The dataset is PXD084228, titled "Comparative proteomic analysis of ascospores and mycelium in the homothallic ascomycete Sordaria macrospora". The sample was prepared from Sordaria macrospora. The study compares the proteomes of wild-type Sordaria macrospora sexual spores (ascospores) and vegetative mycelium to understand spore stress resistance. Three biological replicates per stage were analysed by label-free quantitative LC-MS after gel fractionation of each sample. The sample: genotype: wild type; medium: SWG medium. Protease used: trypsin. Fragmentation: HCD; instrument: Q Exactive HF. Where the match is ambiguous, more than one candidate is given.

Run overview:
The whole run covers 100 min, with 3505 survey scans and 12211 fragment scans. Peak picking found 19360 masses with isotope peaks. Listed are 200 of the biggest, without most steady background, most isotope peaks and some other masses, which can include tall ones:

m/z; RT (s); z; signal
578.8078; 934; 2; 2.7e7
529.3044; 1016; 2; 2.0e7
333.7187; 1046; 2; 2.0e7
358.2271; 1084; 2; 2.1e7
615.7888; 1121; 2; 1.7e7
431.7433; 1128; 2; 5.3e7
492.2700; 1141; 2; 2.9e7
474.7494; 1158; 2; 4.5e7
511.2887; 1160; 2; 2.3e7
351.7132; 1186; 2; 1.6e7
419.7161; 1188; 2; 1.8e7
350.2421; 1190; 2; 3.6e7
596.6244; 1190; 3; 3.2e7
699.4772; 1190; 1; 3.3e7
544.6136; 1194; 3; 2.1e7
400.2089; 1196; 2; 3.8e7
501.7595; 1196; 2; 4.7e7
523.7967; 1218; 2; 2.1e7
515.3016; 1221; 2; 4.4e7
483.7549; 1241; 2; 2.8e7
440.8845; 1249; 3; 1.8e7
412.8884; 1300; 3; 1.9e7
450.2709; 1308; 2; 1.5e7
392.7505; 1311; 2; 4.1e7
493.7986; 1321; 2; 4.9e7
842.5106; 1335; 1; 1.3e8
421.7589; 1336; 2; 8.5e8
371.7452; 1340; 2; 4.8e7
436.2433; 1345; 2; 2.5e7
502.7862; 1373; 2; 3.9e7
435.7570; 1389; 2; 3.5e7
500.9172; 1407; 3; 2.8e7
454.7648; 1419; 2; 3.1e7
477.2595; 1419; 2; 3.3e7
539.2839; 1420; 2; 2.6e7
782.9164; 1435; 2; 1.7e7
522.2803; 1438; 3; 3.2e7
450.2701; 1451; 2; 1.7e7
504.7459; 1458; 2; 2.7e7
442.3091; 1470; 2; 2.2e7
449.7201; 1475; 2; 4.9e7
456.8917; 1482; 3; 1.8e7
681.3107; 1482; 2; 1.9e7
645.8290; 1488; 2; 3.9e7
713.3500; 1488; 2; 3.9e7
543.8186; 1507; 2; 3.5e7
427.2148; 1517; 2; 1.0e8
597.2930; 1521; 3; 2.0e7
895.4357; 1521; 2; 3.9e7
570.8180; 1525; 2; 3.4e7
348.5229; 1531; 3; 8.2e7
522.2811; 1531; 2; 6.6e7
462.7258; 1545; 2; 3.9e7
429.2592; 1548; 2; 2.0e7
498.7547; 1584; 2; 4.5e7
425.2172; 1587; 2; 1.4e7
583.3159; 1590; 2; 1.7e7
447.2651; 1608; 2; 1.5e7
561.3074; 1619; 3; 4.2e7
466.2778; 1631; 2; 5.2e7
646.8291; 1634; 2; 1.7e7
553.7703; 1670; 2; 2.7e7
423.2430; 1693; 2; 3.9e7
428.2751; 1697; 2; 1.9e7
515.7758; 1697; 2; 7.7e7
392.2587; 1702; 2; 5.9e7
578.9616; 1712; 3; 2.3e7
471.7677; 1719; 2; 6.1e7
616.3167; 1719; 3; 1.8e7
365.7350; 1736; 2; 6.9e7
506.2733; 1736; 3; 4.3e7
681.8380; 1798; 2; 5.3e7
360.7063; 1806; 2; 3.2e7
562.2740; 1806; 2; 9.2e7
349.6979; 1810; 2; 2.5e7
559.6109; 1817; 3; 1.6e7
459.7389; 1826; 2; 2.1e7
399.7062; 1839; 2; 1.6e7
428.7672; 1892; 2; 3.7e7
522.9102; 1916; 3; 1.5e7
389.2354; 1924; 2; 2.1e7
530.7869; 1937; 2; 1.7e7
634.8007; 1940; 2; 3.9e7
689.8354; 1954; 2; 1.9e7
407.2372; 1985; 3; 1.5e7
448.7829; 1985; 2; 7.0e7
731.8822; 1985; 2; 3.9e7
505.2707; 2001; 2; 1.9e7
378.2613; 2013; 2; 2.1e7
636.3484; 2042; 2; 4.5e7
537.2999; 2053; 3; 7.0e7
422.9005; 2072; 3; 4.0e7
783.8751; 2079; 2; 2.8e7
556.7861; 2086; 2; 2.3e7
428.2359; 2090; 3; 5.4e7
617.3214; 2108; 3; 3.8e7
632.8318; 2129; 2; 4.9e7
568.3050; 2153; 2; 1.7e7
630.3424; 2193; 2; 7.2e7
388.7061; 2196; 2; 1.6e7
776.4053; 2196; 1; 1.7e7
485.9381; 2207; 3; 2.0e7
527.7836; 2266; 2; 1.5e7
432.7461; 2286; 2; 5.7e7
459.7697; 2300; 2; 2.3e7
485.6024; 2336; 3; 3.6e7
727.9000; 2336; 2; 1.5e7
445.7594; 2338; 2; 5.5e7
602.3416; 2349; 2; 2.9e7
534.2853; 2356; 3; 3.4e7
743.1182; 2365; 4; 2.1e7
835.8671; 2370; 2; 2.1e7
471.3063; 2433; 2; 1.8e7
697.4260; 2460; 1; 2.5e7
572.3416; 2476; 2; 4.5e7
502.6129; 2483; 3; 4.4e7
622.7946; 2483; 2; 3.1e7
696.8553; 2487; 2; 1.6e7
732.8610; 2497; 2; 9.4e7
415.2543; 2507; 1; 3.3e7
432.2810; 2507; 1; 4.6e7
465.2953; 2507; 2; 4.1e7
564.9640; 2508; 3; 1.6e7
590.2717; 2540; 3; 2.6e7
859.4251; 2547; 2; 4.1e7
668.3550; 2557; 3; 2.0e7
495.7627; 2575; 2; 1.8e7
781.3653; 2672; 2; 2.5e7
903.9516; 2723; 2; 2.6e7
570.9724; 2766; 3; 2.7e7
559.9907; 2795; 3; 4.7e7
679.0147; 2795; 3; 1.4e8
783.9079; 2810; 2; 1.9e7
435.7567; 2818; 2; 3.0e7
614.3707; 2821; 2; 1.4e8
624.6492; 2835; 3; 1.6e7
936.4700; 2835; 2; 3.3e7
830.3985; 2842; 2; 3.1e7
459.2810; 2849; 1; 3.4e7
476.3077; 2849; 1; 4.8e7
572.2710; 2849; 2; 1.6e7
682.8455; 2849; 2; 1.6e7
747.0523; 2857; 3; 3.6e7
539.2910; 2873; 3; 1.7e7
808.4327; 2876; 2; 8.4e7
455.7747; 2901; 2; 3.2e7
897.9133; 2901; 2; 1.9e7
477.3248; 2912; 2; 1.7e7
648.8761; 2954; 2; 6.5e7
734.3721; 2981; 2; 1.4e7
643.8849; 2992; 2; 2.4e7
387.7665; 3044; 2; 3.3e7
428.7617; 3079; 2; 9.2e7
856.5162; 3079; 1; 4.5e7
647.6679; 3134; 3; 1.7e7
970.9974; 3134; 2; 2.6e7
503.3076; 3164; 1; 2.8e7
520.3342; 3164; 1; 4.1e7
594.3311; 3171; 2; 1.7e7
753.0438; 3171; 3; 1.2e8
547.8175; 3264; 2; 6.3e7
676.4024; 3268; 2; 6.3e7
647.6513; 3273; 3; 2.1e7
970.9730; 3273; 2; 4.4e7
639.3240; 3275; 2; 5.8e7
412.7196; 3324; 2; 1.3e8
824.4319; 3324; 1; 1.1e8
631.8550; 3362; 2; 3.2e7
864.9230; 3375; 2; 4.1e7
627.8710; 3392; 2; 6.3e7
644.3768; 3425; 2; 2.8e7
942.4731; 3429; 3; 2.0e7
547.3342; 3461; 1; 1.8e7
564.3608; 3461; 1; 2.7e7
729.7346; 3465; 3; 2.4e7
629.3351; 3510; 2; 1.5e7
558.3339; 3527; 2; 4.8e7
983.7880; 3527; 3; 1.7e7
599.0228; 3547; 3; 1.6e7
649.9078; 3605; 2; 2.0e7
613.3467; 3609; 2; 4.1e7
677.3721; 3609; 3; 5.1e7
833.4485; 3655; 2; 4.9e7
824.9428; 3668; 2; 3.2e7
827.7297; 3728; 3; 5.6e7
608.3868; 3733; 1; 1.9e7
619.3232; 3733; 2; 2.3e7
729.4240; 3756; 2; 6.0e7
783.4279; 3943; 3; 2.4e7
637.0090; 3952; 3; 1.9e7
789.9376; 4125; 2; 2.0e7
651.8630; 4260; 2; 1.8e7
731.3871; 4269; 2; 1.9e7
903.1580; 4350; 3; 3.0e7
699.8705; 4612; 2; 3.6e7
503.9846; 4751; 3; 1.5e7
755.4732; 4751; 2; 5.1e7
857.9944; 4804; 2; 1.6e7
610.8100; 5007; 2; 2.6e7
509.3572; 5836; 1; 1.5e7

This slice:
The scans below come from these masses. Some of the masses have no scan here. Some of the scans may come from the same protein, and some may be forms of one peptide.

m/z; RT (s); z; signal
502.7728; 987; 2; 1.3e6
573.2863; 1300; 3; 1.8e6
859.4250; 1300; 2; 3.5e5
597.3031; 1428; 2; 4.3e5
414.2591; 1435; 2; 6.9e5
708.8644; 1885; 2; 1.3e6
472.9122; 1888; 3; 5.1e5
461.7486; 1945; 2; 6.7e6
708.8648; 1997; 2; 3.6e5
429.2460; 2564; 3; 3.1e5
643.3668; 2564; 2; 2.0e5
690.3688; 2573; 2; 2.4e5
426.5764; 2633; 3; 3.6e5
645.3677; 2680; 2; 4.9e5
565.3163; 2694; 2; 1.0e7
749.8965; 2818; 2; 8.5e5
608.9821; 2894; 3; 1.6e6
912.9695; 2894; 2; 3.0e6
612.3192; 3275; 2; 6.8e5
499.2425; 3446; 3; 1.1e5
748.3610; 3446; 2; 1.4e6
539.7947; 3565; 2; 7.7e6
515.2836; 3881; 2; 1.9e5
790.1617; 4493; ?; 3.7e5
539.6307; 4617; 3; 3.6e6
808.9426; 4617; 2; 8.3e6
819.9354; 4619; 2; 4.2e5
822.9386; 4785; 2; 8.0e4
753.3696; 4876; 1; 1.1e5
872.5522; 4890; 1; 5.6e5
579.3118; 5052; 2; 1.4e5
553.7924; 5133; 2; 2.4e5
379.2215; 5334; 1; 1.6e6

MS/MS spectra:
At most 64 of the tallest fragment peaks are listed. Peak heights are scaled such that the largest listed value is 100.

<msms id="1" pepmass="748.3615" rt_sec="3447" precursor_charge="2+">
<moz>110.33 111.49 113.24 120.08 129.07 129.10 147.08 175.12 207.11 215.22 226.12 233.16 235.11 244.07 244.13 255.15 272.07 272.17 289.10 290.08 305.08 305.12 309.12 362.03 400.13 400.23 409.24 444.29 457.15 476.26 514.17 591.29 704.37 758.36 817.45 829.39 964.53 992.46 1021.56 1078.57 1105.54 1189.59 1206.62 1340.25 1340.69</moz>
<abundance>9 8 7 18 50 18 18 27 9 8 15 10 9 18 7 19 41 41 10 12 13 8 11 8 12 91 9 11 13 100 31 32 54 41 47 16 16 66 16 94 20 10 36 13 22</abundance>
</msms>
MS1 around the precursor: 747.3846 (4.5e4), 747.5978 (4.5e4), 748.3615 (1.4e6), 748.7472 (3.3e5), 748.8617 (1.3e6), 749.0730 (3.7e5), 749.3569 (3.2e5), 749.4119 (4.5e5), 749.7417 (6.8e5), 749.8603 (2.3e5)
Fragment matches: y1 +R (175.12), y2 +P (272.17), y4 +GF (476.26), y5 +D (591.29), y6 +L (704.37), y7 +I (817.45), y7++ (409.24), y8 +F (964.53), y9 +G (1021.56), y10 +G (1078.57), y11 +Q (1206.62), b2 +EC(cam) (290.08), y2-NH3 (255.15), y7-H2O++ (400.23), y11-NH3 (1189.59), b2-H2O (272.07), b3-H2O (400.13), b4-H2O (457.15), b5-H2O (514.17), immonium F (120.08)
Putative IDs:
* EC(cam)QGGFILDGFPR (probable)
Protein: Adenylate kinase (ADK1, A0A8S9A1C4)

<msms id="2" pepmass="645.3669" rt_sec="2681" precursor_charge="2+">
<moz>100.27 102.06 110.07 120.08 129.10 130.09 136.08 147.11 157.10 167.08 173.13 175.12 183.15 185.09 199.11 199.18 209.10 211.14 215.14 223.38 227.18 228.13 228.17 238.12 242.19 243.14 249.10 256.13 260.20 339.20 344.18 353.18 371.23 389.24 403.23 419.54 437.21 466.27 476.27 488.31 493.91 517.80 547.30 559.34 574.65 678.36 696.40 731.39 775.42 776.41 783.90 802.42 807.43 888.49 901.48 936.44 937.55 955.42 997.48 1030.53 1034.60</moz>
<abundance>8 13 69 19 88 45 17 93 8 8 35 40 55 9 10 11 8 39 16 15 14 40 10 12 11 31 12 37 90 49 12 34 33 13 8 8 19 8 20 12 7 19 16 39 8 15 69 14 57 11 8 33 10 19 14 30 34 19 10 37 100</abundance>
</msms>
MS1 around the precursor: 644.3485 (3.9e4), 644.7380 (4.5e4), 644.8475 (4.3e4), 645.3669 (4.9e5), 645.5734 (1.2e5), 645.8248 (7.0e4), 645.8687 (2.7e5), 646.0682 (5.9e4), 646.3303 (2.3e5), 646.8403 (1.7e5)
Fragment matches: y1 +K (147.11), y2 +L (260.20), y3 +E (389.24), y4 +V (488.31), y5 +A (559.34), y6 +H (696.40), y8 +LQ (937.55), y9 +P (1034.60), y9++ (517.80), b2 +(fo)-NL (256.13), b3 +P (353.18), b4 +L (466.27), b6 +QH (731.39), b7 +A (802.42), b8 +V (901.48), b9 +E (1030.53), y1-H2O (129.10), y1-NH3 (130.09), y2-H2O (242.19), y3-H2O (371.23), y7-NH3 (807.43), b2-H2O (238.12), a2 (228.13), internal LP-CO (183.15), internal HA (209.10), internal LP (211.14), internal EL-CO (215.14), internal EL (243.14), internal PLQ (339.20), internal HAVE (437.21), internal PLQH (476.27), internal PLQHA (547.30), immonium E (102.06), immonium H (110.07)
Putative IDs:
* (fo)-NLPLQHAVELK (probable)
Protein: Adenylate kinase (ADK1, A0A8S9A1C4)

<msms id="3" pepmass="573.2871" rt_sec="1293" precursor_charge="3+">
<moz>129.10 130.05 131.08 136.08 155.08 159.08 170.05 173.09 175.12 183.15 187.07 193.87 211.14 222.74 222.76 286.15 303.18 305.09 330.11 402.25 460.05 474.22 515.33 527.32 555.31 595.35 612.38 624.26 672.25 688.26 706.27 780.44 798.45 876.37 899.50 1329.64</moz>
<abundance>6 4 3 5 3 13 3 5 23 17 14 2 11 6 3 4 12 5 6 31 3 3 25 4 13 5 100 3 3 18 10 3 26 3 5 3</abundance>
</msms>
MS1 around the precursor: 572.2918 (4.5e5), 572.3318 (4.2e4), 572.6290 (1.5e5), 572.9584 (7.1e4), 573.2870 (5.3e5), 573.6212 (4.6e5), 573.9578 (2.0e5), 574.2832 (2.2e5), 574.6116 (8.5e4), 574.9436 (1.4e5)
Fragment matches: y1 +R (175.12), y2 +Q (303.18), y3 +V (402.25), y4 +L (515.33), y5 +P (612.38), y7 +GE (798.45), y8 +T (899.50), b6 (706.27), y2-NH3 (286.15), y5-NH3 (595.35), y7-H2O (780.44), b3-H2O (330.11), b6-H2O (688.26), a2 (173.09), internal TG-CO (131.08), internal TG (159.08), internal PL-CO (183.15), internal GE (187.07), internal PL (211.14)
Putative IDs:
* EAM(ox)KDDITGEPLVQR (secure)
Protein: Adenylate kinase (ADK1, A0A8S9A1C4)

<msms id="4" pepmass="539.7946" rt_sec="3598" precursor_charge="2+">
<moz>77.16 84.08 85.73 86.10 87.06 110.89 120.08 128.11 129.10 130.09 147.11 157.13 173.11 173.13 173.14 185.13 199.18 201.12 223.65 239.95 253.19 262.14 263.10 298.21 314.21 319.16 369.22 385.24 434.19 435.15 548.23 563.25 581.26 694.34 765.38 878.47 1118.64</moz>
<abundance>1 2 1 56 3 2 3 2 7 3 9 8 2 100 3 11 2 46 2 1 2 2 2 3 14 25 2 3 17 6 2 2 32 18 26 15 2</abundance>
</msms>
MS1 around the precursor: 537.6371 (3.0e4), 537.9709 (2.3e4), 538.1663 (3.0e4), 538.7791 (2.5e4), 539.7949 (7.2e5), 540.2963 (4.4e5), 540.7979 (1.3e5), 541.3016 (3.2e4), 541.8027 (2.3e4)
Fragment matches: y1 +K (147.11), y2 +D (262.14), y3 +G (319.16), y4 +D (434.19), y5 +F (581.26), y6 +I (694.34), y7 +A (765.38), y8 +L (878.47), b2 +SL (201.12), b3 +L (314.21), b4 +A (385.24), y1-H2O (129.10), y1-NH3 (130.09), y5-H2O (563.25), a2 (173.13), internal LA-CO (157.13), internal LA (185.13), internal FD (263.10), internal LLA (298.21), internal FDGD (435.15), immonium K-NH3 (84.08), immonium L/I (86.10), immonium F (120.08)
Putative IDs:
* SLLAIFDGDK (secure)
Protein: Adenylate kinase (ADK1, A0A8S9A1C4)

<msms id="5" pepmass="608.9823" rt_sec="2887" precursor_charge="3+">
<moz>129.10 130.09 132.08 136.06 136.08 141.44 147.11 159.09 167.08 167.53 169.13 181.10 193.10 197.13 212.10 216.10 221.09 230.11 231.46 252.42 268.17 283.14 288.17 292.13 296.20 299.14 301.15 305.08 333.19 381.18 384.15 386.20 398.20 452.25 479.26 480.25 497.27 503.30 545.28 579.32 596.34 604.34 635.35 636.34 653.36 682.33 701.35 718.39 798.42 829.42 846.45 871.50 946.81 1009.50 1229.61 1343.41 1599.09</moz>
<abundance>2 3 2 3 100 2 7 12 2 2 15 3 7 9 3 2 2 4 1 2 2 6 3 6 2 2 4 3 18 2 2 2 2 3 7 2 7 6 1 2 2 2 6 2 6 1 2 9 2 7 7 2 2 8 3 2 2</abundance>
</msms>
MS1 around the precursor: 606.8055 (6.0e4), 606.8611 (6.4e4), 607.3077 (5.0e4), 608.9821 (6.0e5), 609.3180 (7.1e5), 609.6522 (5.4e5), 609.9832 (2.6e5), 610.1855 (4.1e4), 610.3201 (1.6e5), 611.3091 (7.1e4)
Fragment matches: y1 +K (147.11), y2 +W (333.19), y4 +GI (503.30), y5 +T (604.34), y6 +N (718.39), y7 +Q (846.45), y8 +Y (1009.50), y10 +GY (1229.61), y14++ (798.42), b2 +QT (230.11), b3 +A (301.15), b4 +P (398.20), b5 +V (497.27), b6 +V (596.34), b7 +G (653.36), y1-H2O (129.10), y1-NH3 (130.09), y7-NH3 (829.42), b2-H2O (212.10), b3-H2O (283.14), b4-NH3 (381.18), b5-H2O (479.26), b5-NH3 (480.25), b6-NH3 (579.32), b7-H2O (635.35), b7-NH3 (636.34), internal PV-CO (169.13), internal GY-CO (193.10), internal PV (197.13), internal NT (216.10), internal GY (221.09), internal APV (268.17), internal YQ (292.13), internal PVV (296.20), internal GYY (384.15), internal NTGI (386.20), immonium Y (136.08), immonium W (159.09)
Putative IDs:
* QTAPVVGYYQNTGIWK (secure)
Protein: Adenylate kinase (ADK1, A0A8S9A1C4)

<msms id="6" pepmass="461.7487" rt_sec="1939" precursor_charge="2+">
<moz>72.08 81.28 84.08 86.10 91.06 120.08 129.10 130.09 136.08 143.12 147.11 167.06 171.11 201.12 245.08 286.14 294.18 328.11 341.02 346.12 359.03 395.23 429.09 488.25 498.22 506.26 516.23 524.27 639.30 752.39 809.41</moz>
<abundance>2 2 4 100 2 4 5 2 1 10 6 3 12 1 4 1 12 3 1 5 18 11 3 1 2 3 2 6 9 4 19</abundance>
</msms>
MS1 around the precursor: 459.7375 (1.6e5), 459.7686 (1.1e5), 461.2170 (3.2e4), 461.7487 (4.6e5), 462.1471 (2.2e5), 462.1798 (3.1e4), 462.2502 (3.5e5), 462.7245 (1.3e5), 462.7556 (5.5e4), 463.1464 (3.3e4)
Fragment matches: y1 +K (147.11), y2 +F (294.18), y3 +T (395.23), y4 +E (524.27), y5 +D (639.30), y6 +L (752.39), y7 +G (809.41), b2 +LG (171.11), y1-H2O (129.10), y1-NH3 (130.09), y4-H2O (506.26), a2 (143.12), internal DE (245.08), internal GLD (286.14), internal DET-H2O (328.11), internal DET (346.12), immonium K-NH3 (84.08), immonium L/I (86.10), immonium F (120.08)
Putative IDs:
* LGLDETFK (secure)
Protein: Ribosomal protein L5 homologue (smu4331, Q2WEJ8)

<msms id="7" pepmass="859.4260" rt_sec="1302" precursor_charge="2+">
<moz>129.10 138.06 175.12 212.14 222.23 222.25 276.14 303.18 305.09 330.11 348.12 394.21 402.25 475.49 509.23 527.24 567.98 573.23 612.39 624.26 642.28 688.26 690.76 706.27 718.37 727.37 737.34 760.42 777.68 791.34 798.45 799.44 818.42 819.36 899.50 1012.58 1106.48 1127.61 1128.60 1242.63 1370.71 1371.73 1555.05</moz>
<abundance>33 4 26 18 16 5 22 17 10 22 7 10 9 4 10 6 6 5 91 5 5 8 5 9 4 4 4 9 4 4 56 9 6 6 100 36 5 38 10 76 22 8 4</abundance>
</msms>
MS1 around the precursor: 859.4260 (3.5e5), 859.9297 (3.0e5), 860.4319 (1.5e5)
The same neutral mass as scan 3, at another charge and at about the same time. Shared peaks include that scan's b6, y1, y2, y3, y5, y7 and y8.
Fragment matches: y1 +R (175.12), y2 +Q (303.18), y3 +V (402.25), y5 +PL (612.39), y7 +GE (798.45), y8 +T (899.50), y9 +I (1012.58), y10 +D (1127.61), y11 +D (1242.63), y12 +K (1370.71), b3 +EAM(ox) (348.12), b6 +KDD (706.27), b7 +I (819.36), b10 +TGE (1106.48), b3-H2O (330.11), b5-H2O (573.23), b6-CH4SO (642.28), b6-H2O (688.26), internal M(ox)K (276.14)
Putative IDs:
* EAM(ox)KDDITGEPLVQR (secure)
Protein: Adenylate kinase (ADK1, A0A8S9A1C4)

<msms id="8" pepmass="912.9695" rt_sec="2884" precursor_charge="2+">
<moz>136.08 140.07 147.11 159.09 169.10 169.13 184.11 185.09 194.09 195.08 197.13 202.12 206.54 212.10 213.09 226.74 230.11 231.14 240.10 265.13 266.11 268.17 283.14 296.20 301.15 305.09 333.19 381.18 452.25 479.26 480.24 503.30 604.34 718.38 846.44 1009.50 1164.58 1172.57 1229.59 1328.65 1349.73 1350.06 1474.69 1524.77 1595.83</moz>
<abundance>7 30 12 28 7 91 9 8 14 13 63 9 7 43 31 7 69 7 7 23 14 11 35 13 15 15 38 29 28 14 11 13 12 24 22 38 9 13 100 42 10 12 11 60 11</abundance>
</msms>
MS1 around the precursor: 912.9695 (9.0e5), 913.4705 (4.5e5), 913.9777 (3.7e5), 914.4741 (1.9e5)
Same neutral mass as scan 5, in a different charge state and at about the same time. Shared peaks include scan 5's y1, y2, y4, y5, y6, y7, y8 and y10.
Fragment matches: y1 +K (147.11), y2 +W (333.19), y4 +GI (503.30), y5 +T (604.34), y6 +N (718.38), y7 +Q (846.44), y8 +Y (1009.50), y9 +Y (1172.57), y10 +G (1229.59), y11 +V (1328.65), y13 +PV (1524.77), y14 +A (1595.83), b2 +QT (230.11), b3 +A (301.15), b2-H2O (212.10), b2-NH3 (213.09), b3-H2O (283.14), b4-NH3 (381.18), b5-H2O (479.26), b5-NH3 (480.24), a2 (202.12), internal AP (169.10), internal PV-CO (169.13), internal PV (197.13), internal APV (268.17), internal PVV (296.20), immonium Y (136.08), immonium W (159.09)
Putative IDs:
* QTAPVVGYYQNTGIWK (secure)
Protein: Adenylate kinase (ADK1, A0A8S9A1C4)

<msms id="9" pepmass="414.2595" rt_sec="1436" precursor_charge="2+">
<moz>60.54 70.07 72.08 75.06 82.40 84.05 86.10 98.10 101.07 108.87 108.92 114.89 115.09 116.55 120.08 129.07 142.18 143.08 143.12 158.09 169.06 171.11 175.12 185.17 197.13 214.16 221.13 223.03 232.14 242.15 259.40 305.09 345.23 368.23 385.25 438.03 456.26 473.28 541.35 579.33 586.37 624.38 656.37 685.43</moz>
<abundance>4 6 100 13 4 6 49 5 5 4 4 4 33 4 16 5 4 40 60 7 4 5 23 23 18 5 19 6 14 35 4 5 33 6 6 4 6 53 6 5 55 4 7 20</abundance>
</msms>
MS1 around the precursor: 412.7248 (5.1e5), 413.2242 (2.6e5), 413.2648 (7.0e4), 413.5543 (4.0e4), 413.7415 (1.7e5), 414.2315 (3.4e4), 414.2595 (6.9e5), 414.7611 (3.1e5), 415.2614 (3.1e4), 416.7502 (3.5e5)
Fragment matches: y1 +R (175.12), y2 +G (232.14), y3 +L (345.23), y4 +Q (473.28), y5 +L (586.37), y6 +V (685.43), b2 +AA (143.08), b3 +V (242.15), y1-NH3 (158.09), a2 (115.09), a3 (214.16), internal AV-CO (143.12), internal AV (171.11), immonium V (72.08), immonium Q-NH3 (84.05), immonium L/I (86.10), immonium Q (101.07)
Putative IDs:
* AAVLQLGR (secure)
Protein: Uncharacterized protein (SMACR_04992, A0A8S8ZZE8)

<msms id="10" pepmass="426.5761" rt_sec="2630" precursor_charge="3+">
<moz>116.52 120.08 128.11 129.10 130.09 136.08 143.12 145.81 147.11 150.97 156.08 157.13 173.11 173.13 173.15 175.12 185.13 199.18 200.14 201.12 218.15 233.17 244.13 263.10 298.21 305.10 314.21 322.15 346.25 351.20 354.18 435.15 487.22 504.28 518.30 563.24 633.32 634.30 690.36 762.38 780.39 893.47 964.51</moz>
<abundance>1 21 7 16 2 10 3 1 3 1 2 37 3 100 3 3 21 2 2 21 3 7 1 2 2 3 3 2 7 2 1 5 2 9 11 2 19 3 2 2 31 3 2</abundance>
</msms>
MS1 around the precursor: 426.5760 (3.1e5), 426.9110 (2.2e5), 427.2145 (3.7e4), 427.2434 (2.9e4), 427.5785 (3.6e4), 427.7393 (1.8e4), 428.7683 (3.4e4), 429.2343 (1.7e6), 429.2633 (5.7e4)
Against scan 4, the neutral mass is about 199.13 Da heavier. Shared peaks include scan 4's b2, b3 and y1. Moved by the same mass: scan 4's y3 to 518.30 (y5 here), y4 to 633.32 (y6 here), y5 to 780.39 (y7 here), y6 to 893.47 (y8 here), y7 to 964.51 (y9 here).
Fragment matches: y1 +K (147.11), y2 +A (218.15), y3 +K (346.25), y5 +GD (518.30), y6 +D (633.32), y7 +F (780.39), y8 +I (893.47), y9 +A (964.51), b2 +SL (201.12), b3 +L (314.21), y1-H2O (129.10), y1-NH3 (130.09), y2-H2O (200.14), y7-H2O (762.38), a2 (173.13), internal LA-CO (157.13), internal LA (185.13), internal DK (244.13), internal FD (263.10), internal LLA (298.21), internal FDGD (435.15), immonium F (120.08)
Putative IDs:
* SLLAIFDGDKAK (secure)
Protein: Adenylate kinase (ADK1, A0A8S9A1C4)

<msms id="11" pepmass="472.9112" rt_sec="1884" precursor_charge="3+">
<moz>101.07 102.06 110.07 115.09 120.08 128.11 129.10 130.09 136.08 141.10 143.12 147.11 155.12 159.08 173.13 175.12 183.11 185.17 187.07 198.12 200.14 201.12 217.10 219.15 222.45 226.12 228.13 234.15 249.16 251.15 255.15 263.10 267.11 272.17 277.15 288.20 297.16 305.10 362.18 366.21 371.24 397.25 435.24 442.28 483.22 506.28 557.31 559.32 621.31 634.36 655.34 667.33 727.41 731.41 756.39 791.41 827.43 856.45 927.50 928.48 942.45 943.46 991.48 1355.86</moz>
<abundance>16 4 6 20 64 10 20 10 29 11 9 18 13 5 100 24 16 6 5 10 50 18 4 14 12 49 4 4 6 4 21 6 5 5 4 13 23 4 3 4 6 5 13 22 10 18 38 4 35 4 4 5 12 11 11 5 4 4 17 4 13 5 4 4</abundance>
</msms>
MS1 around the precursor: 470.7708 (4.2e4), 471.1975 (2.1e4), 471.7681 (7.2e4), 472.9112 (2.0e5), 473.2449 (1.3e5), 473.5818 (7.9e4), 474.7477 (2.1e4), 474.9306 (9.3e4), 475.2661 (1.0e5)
Fragment matches: y1 +R (175.12), y2 +L (288.20), y3 +M(ox) (435.24), y4 +A (506.28), y5 +D (621.31), y7 +GL (791.41), y9 +AE (991.48), b2 +TV (201.12), y3-CH4SO (371.24), y4-CH4SO (442.28), y5-CH4SO (557.31), y7-CH4SO (727.41), y8-CH4SO (856.45), b2-H2O (183.11), a2 (173.13), internal PQA (297.16), internal PQAEG (483.22), immonium Q (101.07), immonium E (102.06)
Putative IDs:
* TVPQAEGLDAM(ox)LR (secure)
Protein: Adenylate kinase (ADK1, A0A8S9A1C4)

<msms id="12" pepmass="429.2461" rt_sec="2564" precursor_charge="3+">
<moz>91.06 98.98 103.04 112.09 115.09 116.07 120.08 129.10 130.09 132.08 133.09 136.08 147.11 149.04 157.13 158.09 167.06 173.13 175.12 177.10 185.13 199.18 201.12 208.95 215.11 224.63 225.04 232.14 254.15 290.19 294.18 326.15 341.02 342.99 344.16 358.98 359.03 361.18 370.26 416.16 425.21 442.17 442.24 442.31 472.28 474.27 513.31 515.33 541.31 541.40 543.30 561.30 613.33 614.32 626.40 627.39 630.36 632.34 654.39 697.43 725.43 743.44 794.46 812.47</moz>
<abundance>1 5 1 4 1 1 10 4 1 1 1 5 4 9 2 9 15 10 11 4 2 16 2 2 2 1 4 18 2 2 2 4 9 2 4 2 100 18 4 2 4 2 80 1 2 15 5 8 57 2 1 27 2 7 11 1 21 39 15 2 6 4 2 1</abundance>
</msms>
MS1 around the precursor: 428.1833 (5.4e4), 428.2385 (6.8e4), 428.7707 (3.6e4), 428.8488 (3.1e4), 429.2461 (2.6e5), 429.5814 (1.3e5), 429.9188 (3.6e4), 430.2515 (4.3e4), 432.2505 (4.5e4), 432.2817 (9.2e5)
Fragment matches: y1 +R (175.12), y2 +G (232.14), y3 +E (361.18), y4 +L (474.27), y5 +S (561.30), y6 +A (632.34), b4 (442.24), b5 +V (541.31), b6 +I (654.39), b7 +A (725.43), b8 +S (812.47), y1-NH3 (158.09), y2-NH3 (215.11), y3-NH3 (344.16), y6-H2O (614.32), b4-NH3 (425.21), a5 (513.31), a6 (626.40), internal IA-CO (157.13), internal SL-CO (173.13), internal IA (185.13), internal SL (201.12), immonium R-NH3 (112.09)
Putative IDs:
* RLGDVIASLEGR (secure)
Protein: Adenylate kinase (ADK1, A0A8S9A1C4)

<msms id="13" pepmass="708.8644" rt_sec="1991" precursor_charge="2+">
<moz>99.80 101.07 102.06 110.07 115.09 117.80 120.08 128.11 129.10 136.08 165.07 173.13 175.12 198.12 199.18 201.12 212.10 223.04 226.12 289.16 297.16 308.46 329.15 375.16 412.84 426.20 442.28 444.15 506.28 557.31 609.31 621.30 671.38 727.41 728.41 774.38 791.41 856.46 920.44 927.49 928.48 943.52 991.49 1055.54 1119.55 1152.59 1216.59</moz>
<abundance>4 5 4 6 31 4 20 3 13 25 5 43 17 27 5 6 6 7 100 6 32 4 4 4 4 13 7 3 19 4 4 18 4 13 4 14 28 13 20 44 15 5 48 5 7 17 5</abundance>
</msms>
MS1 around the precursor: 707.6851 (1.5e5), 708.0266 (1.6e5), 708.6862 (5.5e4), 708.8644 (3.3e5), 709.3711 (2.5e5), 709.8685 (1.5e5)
The same neutral mass as scan 11, in a different charge state, but 2 min later. The peaks in common include scan 11's b2, y1, y4, y5, y7 and y9.
Fragment matches: y1 +R (175.12), y4 +AM(ox)L (506.28), y5 +D (621.30), y7 +GL (791.41), y8 +E (920.44), y9 +A (991.49), y10 +Q (1119.55), y11 +P (1216.59), b2 +TV (201.12), y4-CH4SO (442.28), y5-CH4SO (557.31), y7-CH4SO (727.41), y7-NH3 (774.38), y8-CH4SO (856.46), y9-CH4SO (927.49), a2 (173.13), internal PQA (297.16), internal QAE (329.15), internal PQAE (426.20), immonium Q (101.07), immonium E (102.06)
Putative IDs:
* TVPQAEGLDAM(ox)LR (secure)
Protein: Adenylate kinase (ADK1, A0A8S9A1C4)

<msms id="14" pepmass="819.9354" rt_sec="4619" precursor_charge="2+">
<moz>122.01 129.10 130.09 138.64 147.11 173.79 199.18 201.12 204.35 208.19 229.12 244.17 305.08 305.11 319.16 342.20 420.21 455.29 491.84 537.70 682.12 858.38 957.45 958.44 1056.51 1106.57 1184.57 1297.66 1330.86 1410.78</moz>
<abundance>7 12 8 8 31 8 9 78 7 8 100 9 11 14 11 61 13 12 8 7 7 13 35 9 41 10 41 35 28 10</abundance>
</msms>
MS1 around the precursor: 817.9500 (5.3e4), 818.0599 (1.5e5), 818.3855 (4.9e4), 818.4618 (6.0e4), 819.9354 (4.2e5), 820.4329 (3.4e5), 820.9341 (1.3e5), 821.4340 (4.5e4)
Fragment matches: y1 +K (147.11), y3 +GD (319.16), y4 +T (420.21), y8 (858.38), y9 +V (957.45), y10 +V (1056.51), y11 +Q (1184.57), y12 +L (1297.66), b2 +DI (229.12), b3 +I (342.20), b4 +L (455.29), b10 (1106.57), y1-H2O (129.10), y1-NH3 (130.09), a2 (201.12)
Putative IDs:
* DIILQVVSSEITGDK, carrying a sodium ion in place of a proton (+21.982 Da) at an undetermined site (probable)
Protein: Ribosomal protein L5 homologue (smu4331, Q2WEJ8)

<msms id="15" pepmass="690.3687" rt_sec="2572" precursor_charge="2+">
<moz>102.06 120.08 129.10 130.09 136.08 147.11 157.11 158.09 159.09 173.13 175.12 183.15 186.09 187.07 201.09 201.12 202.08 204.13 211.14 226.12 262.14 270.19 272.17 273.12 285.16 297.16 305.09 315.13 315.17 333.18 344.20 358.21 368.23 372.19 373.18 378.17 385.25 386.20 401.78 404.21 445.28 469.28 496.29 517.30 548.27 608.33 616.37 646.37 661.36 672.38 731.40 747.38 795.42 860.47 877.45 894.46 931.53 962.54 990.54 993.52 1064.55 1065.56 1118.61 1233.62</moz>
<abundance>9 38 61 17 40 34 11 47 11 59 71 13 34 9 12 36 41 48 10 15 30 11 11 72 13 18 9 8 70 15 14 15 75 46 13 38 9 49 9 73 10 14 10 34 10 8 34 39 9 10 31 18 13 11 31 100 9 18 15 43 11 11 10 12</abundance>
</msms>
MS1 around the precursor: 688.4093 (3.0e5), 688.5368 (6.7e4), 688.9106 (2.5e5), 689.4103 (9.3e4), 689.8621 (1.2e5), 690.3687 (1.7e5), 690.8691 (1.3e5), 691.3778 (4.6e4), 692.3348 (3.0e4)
Fragment matches: y1 +K (147.11), y2 +D (262.14), b2 +RL (270.19), b4 +PE (496.29), b7 +FFS (877.45), b8 +L (990.54), b10 +QD (1233.62), y1-H2O (129.10), y1-NH3 (130.09), y3-H2O (372.19), y3-NH3 (373.18), a8 (962.54), immonium E (102.06), immonium F (120.08)
Putative IDs:
* RLPEFFSLQDK (probable)
Protein: Uncharacterized protein (SMACR_04992, A0A8S8ZZE8)
Another precursor seems to contribute: ISNAVYDVIAEGK/2 at m/z 689.86, with b2 (201.12), y2 (204.13), b3 (315.17), y3 (333.18), b4 (386.20), y4 (404.21), y5 (517.30), y6 (616.37), y7 (731.40), y8 (894.46), y9 (993.52)

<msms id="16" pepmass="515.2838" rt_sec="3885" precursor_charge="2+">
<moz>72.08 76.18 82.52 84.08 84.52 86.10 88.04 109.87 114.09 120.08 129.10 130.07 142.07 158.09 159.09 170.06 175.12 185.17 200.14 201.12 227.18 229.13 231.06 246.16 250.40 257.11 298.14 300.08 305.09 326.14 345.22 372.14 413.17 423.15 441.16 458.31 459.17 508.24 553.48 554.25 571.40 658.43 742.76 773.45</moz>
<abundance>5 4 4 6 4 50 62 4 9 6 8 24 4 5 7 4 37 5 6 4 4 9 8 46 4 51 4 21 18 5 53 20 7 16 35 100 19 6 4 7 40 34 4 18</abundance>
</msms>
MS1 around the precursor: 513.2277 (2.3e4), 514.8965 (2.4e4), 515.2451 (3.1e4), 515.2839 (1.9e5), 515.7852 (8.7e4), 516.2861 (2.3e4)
Fragment matches: y1 +R (175.12), y2 +A (246.16), y3 +V (345.22), y4 +L (458.31), y5 +L (571.40), y6 +S (658.43), y7 +D (773.45), b2 +(fo)-ID (257.11), b3 +D (372.14), b4 +S (459.17), y1-NH3 (158.09), y2-NH3 (229.13), b4-H2O (441.16), b5-H2O (554.25), a1 (114.09), internal SL (201.12), internal LL (227.18), internal DD (231.06), immonium V (72.08), immonium L/I (86.10), immonium D (88.04)
Putative IDs:
* (fo)-IDDSLLVAR (probable)
Protein: Adenylate kinase (ADK1, A0A8S9A1C4)

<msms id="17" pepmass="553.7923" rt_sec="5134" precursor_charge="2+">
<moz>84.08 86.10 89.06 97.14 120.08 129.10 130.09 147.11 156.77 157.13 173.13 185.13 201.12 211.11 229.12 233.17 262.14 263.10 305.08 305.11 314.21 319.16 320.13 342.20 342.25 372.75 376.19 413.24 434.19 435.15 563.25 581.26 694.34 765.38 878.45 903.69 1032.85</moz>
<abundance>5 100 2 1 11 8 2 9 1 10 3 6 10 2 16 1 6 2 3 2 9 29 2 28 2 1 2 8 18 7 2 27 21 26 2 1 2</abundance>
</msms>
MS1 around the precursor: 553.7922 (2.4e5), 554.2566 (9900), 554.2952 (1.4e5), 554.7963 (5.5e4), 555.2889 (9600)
Against scan 4, this peptide measures about 28.00 Da heavier. The peaks in common include that scan's y1, y2, y3, y4, y5, y6 and y7. Shifted by that mass: scan 4's b2 to 229.12, b3 to 342.20, b4 to 413.24.
Fragment matches: y1 +K (147.11), y2 +D (262.14), y3 +G (319.16), y4 +D (434.19), y5 +F (581.26), y6 +I (694.34), y7 +A (765.38), b2 +(fo)-SL (229.12), b3 +L (342.20), b4 +A (413.24), y1-H2O (129.10), y1-NH3 (130.09), y5-H2O (563.25), b2-H2O (211.11), a2 (201.12), a3 (314.21), internal LA-CO (157.13), internal LA (185.13), internal FD (263.10), internal FDG (320.13), internal IFD (376.19), internal FDGD (435.15), immonium K-NH3 (84.08), immonium L/I (86.10), immonium F (120.08)
Putative IDs:
* (fo)-SLLAIFDGDK (probable)
* S(fo)LLAIFDGDK (outside chance)
Same sequence; the site is what is uncertain.
Protein: Adenylate kinase (ADK1, A0A8S9A1C4)

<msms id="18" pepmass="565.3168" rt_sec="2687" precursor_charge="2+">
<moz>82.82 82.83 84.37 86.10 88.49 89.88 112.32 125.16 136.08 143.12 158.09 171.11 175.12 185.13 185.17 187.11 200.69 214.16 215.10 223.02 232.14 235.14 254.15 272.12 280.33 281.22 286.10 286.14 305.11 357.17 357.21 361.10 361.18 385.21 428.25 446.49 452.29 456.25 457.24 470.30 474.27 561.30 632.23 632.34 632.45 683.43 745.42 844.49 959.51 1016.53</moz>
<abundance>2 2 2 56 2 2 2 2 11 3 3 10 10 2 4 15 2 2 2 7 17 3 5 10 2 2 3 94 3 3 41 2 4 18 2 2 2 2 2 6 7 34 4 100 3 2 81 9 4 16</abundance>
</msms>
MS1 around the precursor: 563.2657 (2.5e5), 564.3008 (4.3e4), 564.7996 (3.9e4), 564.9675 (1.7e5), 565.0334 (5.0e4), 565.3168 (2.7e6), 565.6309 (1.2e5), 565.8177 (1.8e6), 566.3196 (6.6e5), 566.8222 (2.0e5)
Compared with scan 12, the neutral mass is about 156.10 Da lighter. Shared peaks include that scan's y1, y2, y3, y4, y5 and y6. Shifted by that mass: that scan's b4 to 286.14 (b3 here), b5 to 385.21 (b4 here).
Fragment matches: y1 +R (175.12), y2 +G (232.14), y3 +E (361.18), y4 +L (474.27), y5 +S (561.30), y6 +A (632.34), y7 +I (745.42), y8 +V (844.49), y10 +GD (1016.53), b2 +LG (171.11), b3 +D (286.14), b4 +V (385.21), y1-NH3 (158.09), y4-NH3 (457.24), a2 (143.12), a4 (357.21), internal IA (185.13), internal DV-CO (187.11), internal DV (215.10), internal GDV (272.12), immonium L/I (86.10)
Putative IDs:
* LGDVIASLEGR (secure)
Protein: Adenylate kinase (ADK1, A0A8S9A1C4)

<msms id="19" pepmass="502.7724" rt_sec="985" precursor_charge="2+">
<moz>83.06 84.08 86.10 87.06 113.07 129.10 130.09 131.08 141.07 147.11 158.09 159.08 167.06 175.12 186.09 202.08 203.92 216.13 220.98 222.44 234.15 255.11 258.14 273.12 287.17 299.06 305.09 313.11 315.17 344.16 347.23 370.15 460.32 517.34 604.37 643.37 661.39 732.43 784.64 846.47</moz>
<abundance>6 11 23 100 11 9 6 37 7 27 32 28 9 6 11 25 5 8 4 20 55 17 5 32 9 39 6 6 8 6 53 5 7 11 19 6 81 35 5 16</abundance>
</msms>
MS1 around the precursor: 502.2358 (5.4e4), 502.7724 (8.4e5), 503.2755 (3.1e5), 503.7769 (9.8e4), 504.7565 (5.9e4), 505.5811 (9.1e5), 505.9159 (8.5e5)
Fragment matches: y1 +K (147.11), y2 +S (234.15), y3 +L (347.23), y4 +I (460.32), y5 +G (517.34), y6 +S (604.37), y7 +G (661.39), y8 +A (732.43), y9 +N (846.47), b2 +AS (159.08), b3 +N (273.12), b4 +A (344.16), y1-H2O (129.10), y1-NH3 (130.09), y2-H2O (216.13), b2-H2O (141.07), b3-H2O (255.11), a2 (131.08), internal NA-CO (158.09), internal NA (186.09), internal SN (202.08), internal SGI (258.14), internal GSGI (315.17), immonium K-NH3 (84.08), immonium L/I (86.10), immonium N (87.06)
Putative IDs:
* ASNAGSGILSK (secure)
Protein: Adenylate kinase (ADK1, A0A8S9A1C4)

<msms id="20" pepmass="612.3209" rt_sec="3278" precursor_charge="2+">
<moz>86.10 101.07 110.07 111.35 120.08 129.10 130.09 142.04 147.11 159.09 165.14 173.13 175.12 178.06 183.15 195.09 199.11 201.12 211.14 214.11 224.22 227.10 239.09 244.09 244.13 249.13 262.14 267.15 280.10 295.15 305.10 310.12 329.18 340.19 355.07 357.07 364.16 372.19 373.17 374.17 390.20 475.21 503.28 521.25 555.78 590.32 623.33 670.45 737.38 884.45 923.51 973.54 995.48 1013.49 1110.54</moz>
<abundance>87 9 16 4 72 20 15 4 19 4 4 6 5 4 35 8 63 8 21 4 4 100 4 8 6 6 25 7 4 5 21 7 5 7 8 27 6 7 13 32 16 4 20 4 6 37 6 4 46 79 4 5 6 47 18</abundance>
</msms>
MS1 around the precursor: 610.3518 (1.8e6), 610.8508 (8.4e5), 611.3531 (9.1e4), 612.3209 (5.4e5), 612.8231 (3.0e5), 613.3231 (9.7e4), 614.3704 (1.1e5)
Relative to scan 15, this peptide measures about 156.10 Da lighter. The peaks in common include that scan's y1 and y2. Moved by the same mass: that scan's b4 to 340.19 (b3 here).
Fragment matches: y1 +K (147.11), y2 +D (262.14), y3 +Q (390.20), y4 +L (503.28), y5 +S (590.32), y6 +F (737.38), y7 +F (884.45), y8 +E (1013.49), y9 +P (1110.54), y9++ (555.78), b2 +LP (211.14), b3 +E (340.19), y1-H2O (129.10), y1-NH3 (130.09), y2-H2O (244.13), y3-H2O (372.19), y3-NH3 (373.17), y8-H2O (995.48), a2 (183.15), internal SL-CO (173.13), internal PE-CO (199.11), internal SL (201.12), internal PE (227.10), internal QD (244.09), internal FF-CO (267.15), internal FF (295.15), internal SLQ (329.18), internal PEF (374.17), immonium L/I (86.10), immonium Q (101.07), immonium F (120.08)
Putative IDs:
* LPEFFSLQDK (secure)
Protein: Uncharacterized protein (SMACR_04992, A0A8S8ZZE8)

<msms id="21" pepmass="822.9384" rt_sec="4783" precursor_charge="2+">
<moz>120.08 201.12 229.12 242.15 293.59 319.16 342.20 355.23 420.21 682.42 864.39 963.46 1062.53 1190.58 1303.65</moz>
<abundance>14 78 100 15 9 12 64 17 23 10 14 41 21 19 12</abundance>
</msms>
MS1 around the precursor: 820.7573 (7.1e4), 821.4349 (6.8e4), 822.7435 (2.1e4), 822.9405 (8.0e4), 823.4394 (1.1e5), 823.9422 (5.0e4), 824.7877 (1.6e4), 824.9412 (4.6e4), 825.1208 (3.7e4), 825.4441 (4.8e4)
Fragment matches: y3 +GDK (319.16), y4 +T (420.21), y8 (864.39), y9 +V (963.46), y10 +V (1062.53), y11 +Q (1190.58), y12 +L (1303.65), b2 +DI (229.12), b3 +I (342.20), b6 +LQV (682.42), a2 (201.12), internal LQ (242.15), internal ILQ (355.23)
Putative IDs:
* DIILQVVS(fo)SEITGDK (uncertain)
* DIILQVVSS(fo)EITGDK (uncertain)
Same sequence; the site is what is uncertain.
Protein: Ribosomal protein L5 homologue (smu4331, Q2WEJ8)

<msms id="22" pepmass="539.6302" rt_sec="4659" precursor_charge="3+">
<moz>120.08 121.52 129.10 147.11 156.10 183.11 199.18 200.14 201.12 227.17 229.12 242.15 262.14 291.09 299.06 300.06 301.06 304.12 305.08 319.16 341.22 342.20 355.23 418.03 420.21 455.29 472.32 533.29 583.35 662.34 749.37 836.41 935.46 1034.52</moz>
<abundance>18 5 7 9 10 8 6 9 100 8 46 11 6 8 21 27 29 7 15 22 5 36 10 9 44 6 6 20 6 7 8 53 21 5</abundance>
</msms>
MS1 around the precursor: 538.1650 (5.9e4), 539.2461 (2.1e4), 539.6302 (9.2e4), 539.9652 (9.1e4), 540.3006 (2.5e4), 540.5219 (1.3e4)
Relative to scan 14, this peptide measures about 21.99 Da lighter. Recurring here: that scan's b2, b3, b4, y1, y3 and y4. Moved by the same mass: that scan's y8 to 836.41, y9 to 935.46, y10 to 1034.52.
Fragment matches: y1 +K (147.11), y2 +D (262.14), y3 +G (319.16), y4 +T (420.21), y5 +I (533.29), y6 +E (662.34), y7 +S (749.37), y8 +S (836.41), y9 +V (935.46), y10 +V (1034.52), b2 +DI (229.12), b3 +I (342.20), b4 +L (455.29), b5 +Q (583.35), y1-H2O (129.10), a2 (201.12), internal II-CO (199.18), internal II (227.17), internal LQ (242.15), internal SSE (304.12), internal LQV (341.22), internal ILQ (355.23)
Putative IDs:
* DIILQVVSSEITGDK (secure)
Protein: Ribosomal protein L5 homologue (smu4331, Q2WEJ8)

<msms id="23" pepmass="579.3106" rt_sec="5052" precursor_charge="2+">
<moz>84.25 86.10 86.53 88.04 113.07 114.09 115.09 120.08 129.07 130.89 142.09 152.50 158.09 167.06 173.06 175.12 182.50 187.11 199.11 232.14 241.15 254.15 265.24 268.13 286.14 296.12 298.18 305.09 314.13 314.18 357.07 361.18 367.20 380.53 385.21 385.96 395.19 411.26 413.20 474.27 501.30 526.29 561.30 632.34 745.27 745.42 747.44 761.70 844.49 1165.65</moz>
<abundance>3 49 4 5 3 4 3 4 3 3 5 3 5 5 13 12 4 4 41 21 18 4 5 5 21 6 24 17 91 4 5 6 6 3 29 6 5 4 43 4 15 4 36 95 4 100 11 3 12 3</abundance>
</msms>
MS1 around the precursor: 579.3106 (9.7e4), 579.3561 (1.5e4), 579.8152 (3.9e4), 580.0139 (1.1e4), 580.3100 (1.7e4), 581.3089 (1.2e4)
Compared with scan 18, this peptide measures about 27.99 Da heavier. The peaks in common include that scan's y1, y2, y3, y4, y5, y6, y7 and y8. Shifted by that mass: scan 18's b3 to 314.13, b4 to 413.20.
Fragment matches: y1 +R (175.12), y2 +G (232.14), y3 +E (361.18), y4 +L (474.27), y5 +S (561.30), y6 +A (632.34), y7 +I (745.42), y8 +V (844.49), b1 +(fo)-L (142.09), b2 +G (199.11), b3 +D (314.13), b4 +V (413.20), b5 +I (526.29), y1-NH3 (158.09), b3-H2O (296.12), b4-H2O (395.19), a1 (114.09), a3 (286.14), a4 (385.21), internal GD (173.06), immonium L/I (86.10), immonium D (88.04)
Putative IDs:
* (fo)-LGDVIASLEGR (probable)
Protein: Adenylate kinase (ADK1, A0A8S9A1C4)

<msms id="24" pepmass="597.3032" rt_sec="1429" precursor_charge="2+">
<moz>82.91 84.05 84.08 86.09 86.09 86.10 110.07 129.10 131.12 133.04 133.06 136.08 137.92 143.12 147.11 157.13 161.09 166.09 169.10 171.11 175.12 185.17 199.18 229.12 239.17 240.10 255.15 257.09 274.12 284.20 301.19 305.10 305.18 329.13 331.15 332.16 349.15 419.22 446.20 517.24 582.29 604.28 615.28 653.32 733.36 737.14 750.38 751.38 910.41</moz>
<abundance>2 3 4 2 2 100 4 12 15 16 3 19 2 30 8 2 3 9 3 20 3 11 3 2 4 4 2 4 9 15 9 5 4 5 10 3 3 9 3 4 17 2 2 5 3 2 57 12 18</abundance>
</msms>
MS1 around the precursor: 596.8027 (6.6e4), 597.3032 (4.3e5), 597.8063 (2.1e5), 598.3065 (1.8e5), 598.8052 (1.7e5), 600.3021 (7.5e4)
Fragment matches: y1 +K (147.11), y3 +AS (305.18), y4 +N (419.22), y5 +Y (582.29), y6 +A (653.32), y7 +P (750.38), y8 +C(cam) (910.41), b2 +GL (171.11), b3 +I (284.20), y1-H2O (129.10), y7-NH3 (733.36), a2 (143.12), internal PA (169.10), internal IC(cam) (274.12), internal C(cam)PA (329.13), internal PAY (332.16), internal AYN (349.15), internal PAYN (446.20), internal PAYNA (517.24), internal PAYNAS (604.28), immonium K-NH3 (84.08), immonium L/I (86.10), immonium C(cam) (133.04), immonium Y (136.08)
Putative IDs:
* GLIC(cam)PAYNASK (secure)
Protein: Uncharacterized protein (SMACR_04992, A0A8S8ZZE8)

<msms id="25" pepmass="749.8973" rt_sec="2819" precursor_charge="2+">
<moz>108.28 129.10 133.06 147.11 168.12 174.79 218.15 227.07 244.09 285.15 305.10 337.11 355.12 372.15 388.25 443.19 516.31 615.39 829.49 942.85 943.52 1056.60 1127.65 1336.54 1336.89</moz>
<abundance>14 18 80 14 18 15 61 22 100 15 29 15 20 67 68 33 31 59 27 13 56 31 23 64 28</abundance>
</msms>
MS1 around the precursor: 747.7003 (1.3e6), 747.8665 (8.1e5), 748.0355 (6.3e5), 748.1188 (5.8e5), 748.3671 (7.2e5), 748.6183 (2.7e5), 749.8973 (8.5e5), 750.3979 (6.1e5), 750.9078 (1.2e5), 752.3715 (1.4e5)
Fragment matches: y1 +K (147.11), y2 +A (218.15), y4 +GI (388.25), y5 +Q (516.31), y6 +V (615.39), y8 +DV (829.49), y9 +N (943.52), y10 +L (1056.60), y11 +A (1127.65), b2 +DQ (244.09), b3 +Q (372.15), b4 +A (443.19), y1-H2O (129.10), b2-NH3 (227.07), b3-NH3 (355.12), internal VQG (285.15)
Putative IDs:
* DQQALNDVVQGIAK (secure)
Protein: Uncharacterized protein (SMACR_04992, A0A8S8ZZE8)

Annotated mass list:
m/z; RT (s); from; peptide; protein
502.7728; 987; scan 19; ASNAGSGILSK; ADK1
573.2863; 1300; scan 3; EAM(ox)KDDITGEPLVQR; ADK1
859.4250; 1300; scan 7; EAM(ox)KDDITGEPLVQR; ADK1
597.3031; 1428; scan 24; GLIC(cam)PAYNASK; Uncharacterized protein (A0A8S8ZZE8)
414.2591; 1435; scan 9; AAVLQLGR; Uncharacterized protein (A0A8S8ZZE8)
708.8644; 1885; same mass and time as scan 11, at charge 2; TVPQAEGLDAM(ox)LR; ADK1
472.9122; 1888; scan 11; TVPQAEGLDAM(ox)LR; ADK1
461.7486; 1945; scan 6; LGLDETFK; Ribosomal protein L5 homologue (Q2WEJ8)
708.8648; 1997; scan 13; TVPQAEGLDAM(ox)LR; ADK1
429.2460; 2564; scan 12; RLGDVIASLEGR; ADK1
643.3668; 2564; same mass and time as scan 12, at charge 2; RLGDVIASLEGR; ADK1
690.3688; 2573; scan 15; RLPEFFSLQDK; Uncharacterized protein (A0A8S8ZZE8)
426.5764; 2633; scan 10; SLLAIFDGDKAK; ADK1
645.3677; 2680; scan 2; (fo)-NLPLQHAVELK; ADK1
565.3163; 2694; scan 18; LGDVIASLEGR; ADK1
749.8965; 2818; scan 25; DQQALNDVVQGIAK; Uncharacterized protein (A0A8S8ZZE8)
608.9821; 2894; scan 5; QTAPVVGYYQNTGIWK; ADK1
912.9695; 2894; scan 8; QTAPVVGYYQNTGIWK; ADK1
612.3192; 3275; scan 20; LPEFFSLQDK; Uncharacterized protein (A0A8S8ZZE8)
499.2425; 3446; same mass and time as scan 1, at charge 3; EC(cam)QGGFILDGFPR; ADK1
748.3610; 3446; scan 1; EC(cam)QGGFILDGFPR; ADK1
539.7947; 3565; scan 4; SLLAIFDGDK; ADK1
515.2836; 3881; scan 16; (fo)-IDDSLLVAR; ADK1
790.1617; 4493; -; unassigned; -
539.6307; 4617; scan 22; DIILQVVSSEITGDK; Ribosomal protein L5 homologue (Q2WEJ8)
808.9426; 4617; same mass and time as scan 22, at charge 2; DIILQVVSSEITGDK; Ribosomal protein L5 homologue (Q2WEJ8)
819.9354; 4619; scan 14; DIILQVVSSEITGDK plus a sodium ion in place of a proton (+21.982 Da), site not determined; Ribosomal protein L5 homologue (Q2WEJ8)
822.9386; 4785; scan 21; DIILQVVS(fo)SEITGDK (site uncertain); Ribosomal protein L5 homologue (Q2WEJ8)
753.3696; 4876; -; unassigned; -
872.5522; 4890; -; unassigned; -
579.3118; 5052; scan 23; (fo)-LGDVIASLEGR; ADK1
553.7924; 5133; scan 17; (fo)-SLLAIFDGDK (site uncertain); ADK1
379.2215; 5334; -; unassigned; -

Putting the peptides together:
- Scans 1, 2, 3, 4, 5, 7, 8, 10, 11, 12, 13, 16, 17, 18, 19 and 23: 11 peptides of Adenylate kinase (ADK1, A0A8S9A1C4). These scans cover residues 10-21, 117-142, 145-164, 187-201, 219-234 and 248-270 of its 278 residues.
- Scans 6, 14, 21 and 22: 2 peptides of Ribosomal protein L5 homologue (smu4331, Q2WEJ8). These scans cover residues 3-17 and 57-64 of its 122 residues.
- Scans 9, 15, 20, 24 and 25: 5 peptides of Uncharacterized protein (SMACR_04992, A0A8S8ZZE8). These scans cover residues 76-86, 153-166 and 239-257 of its 341 residues.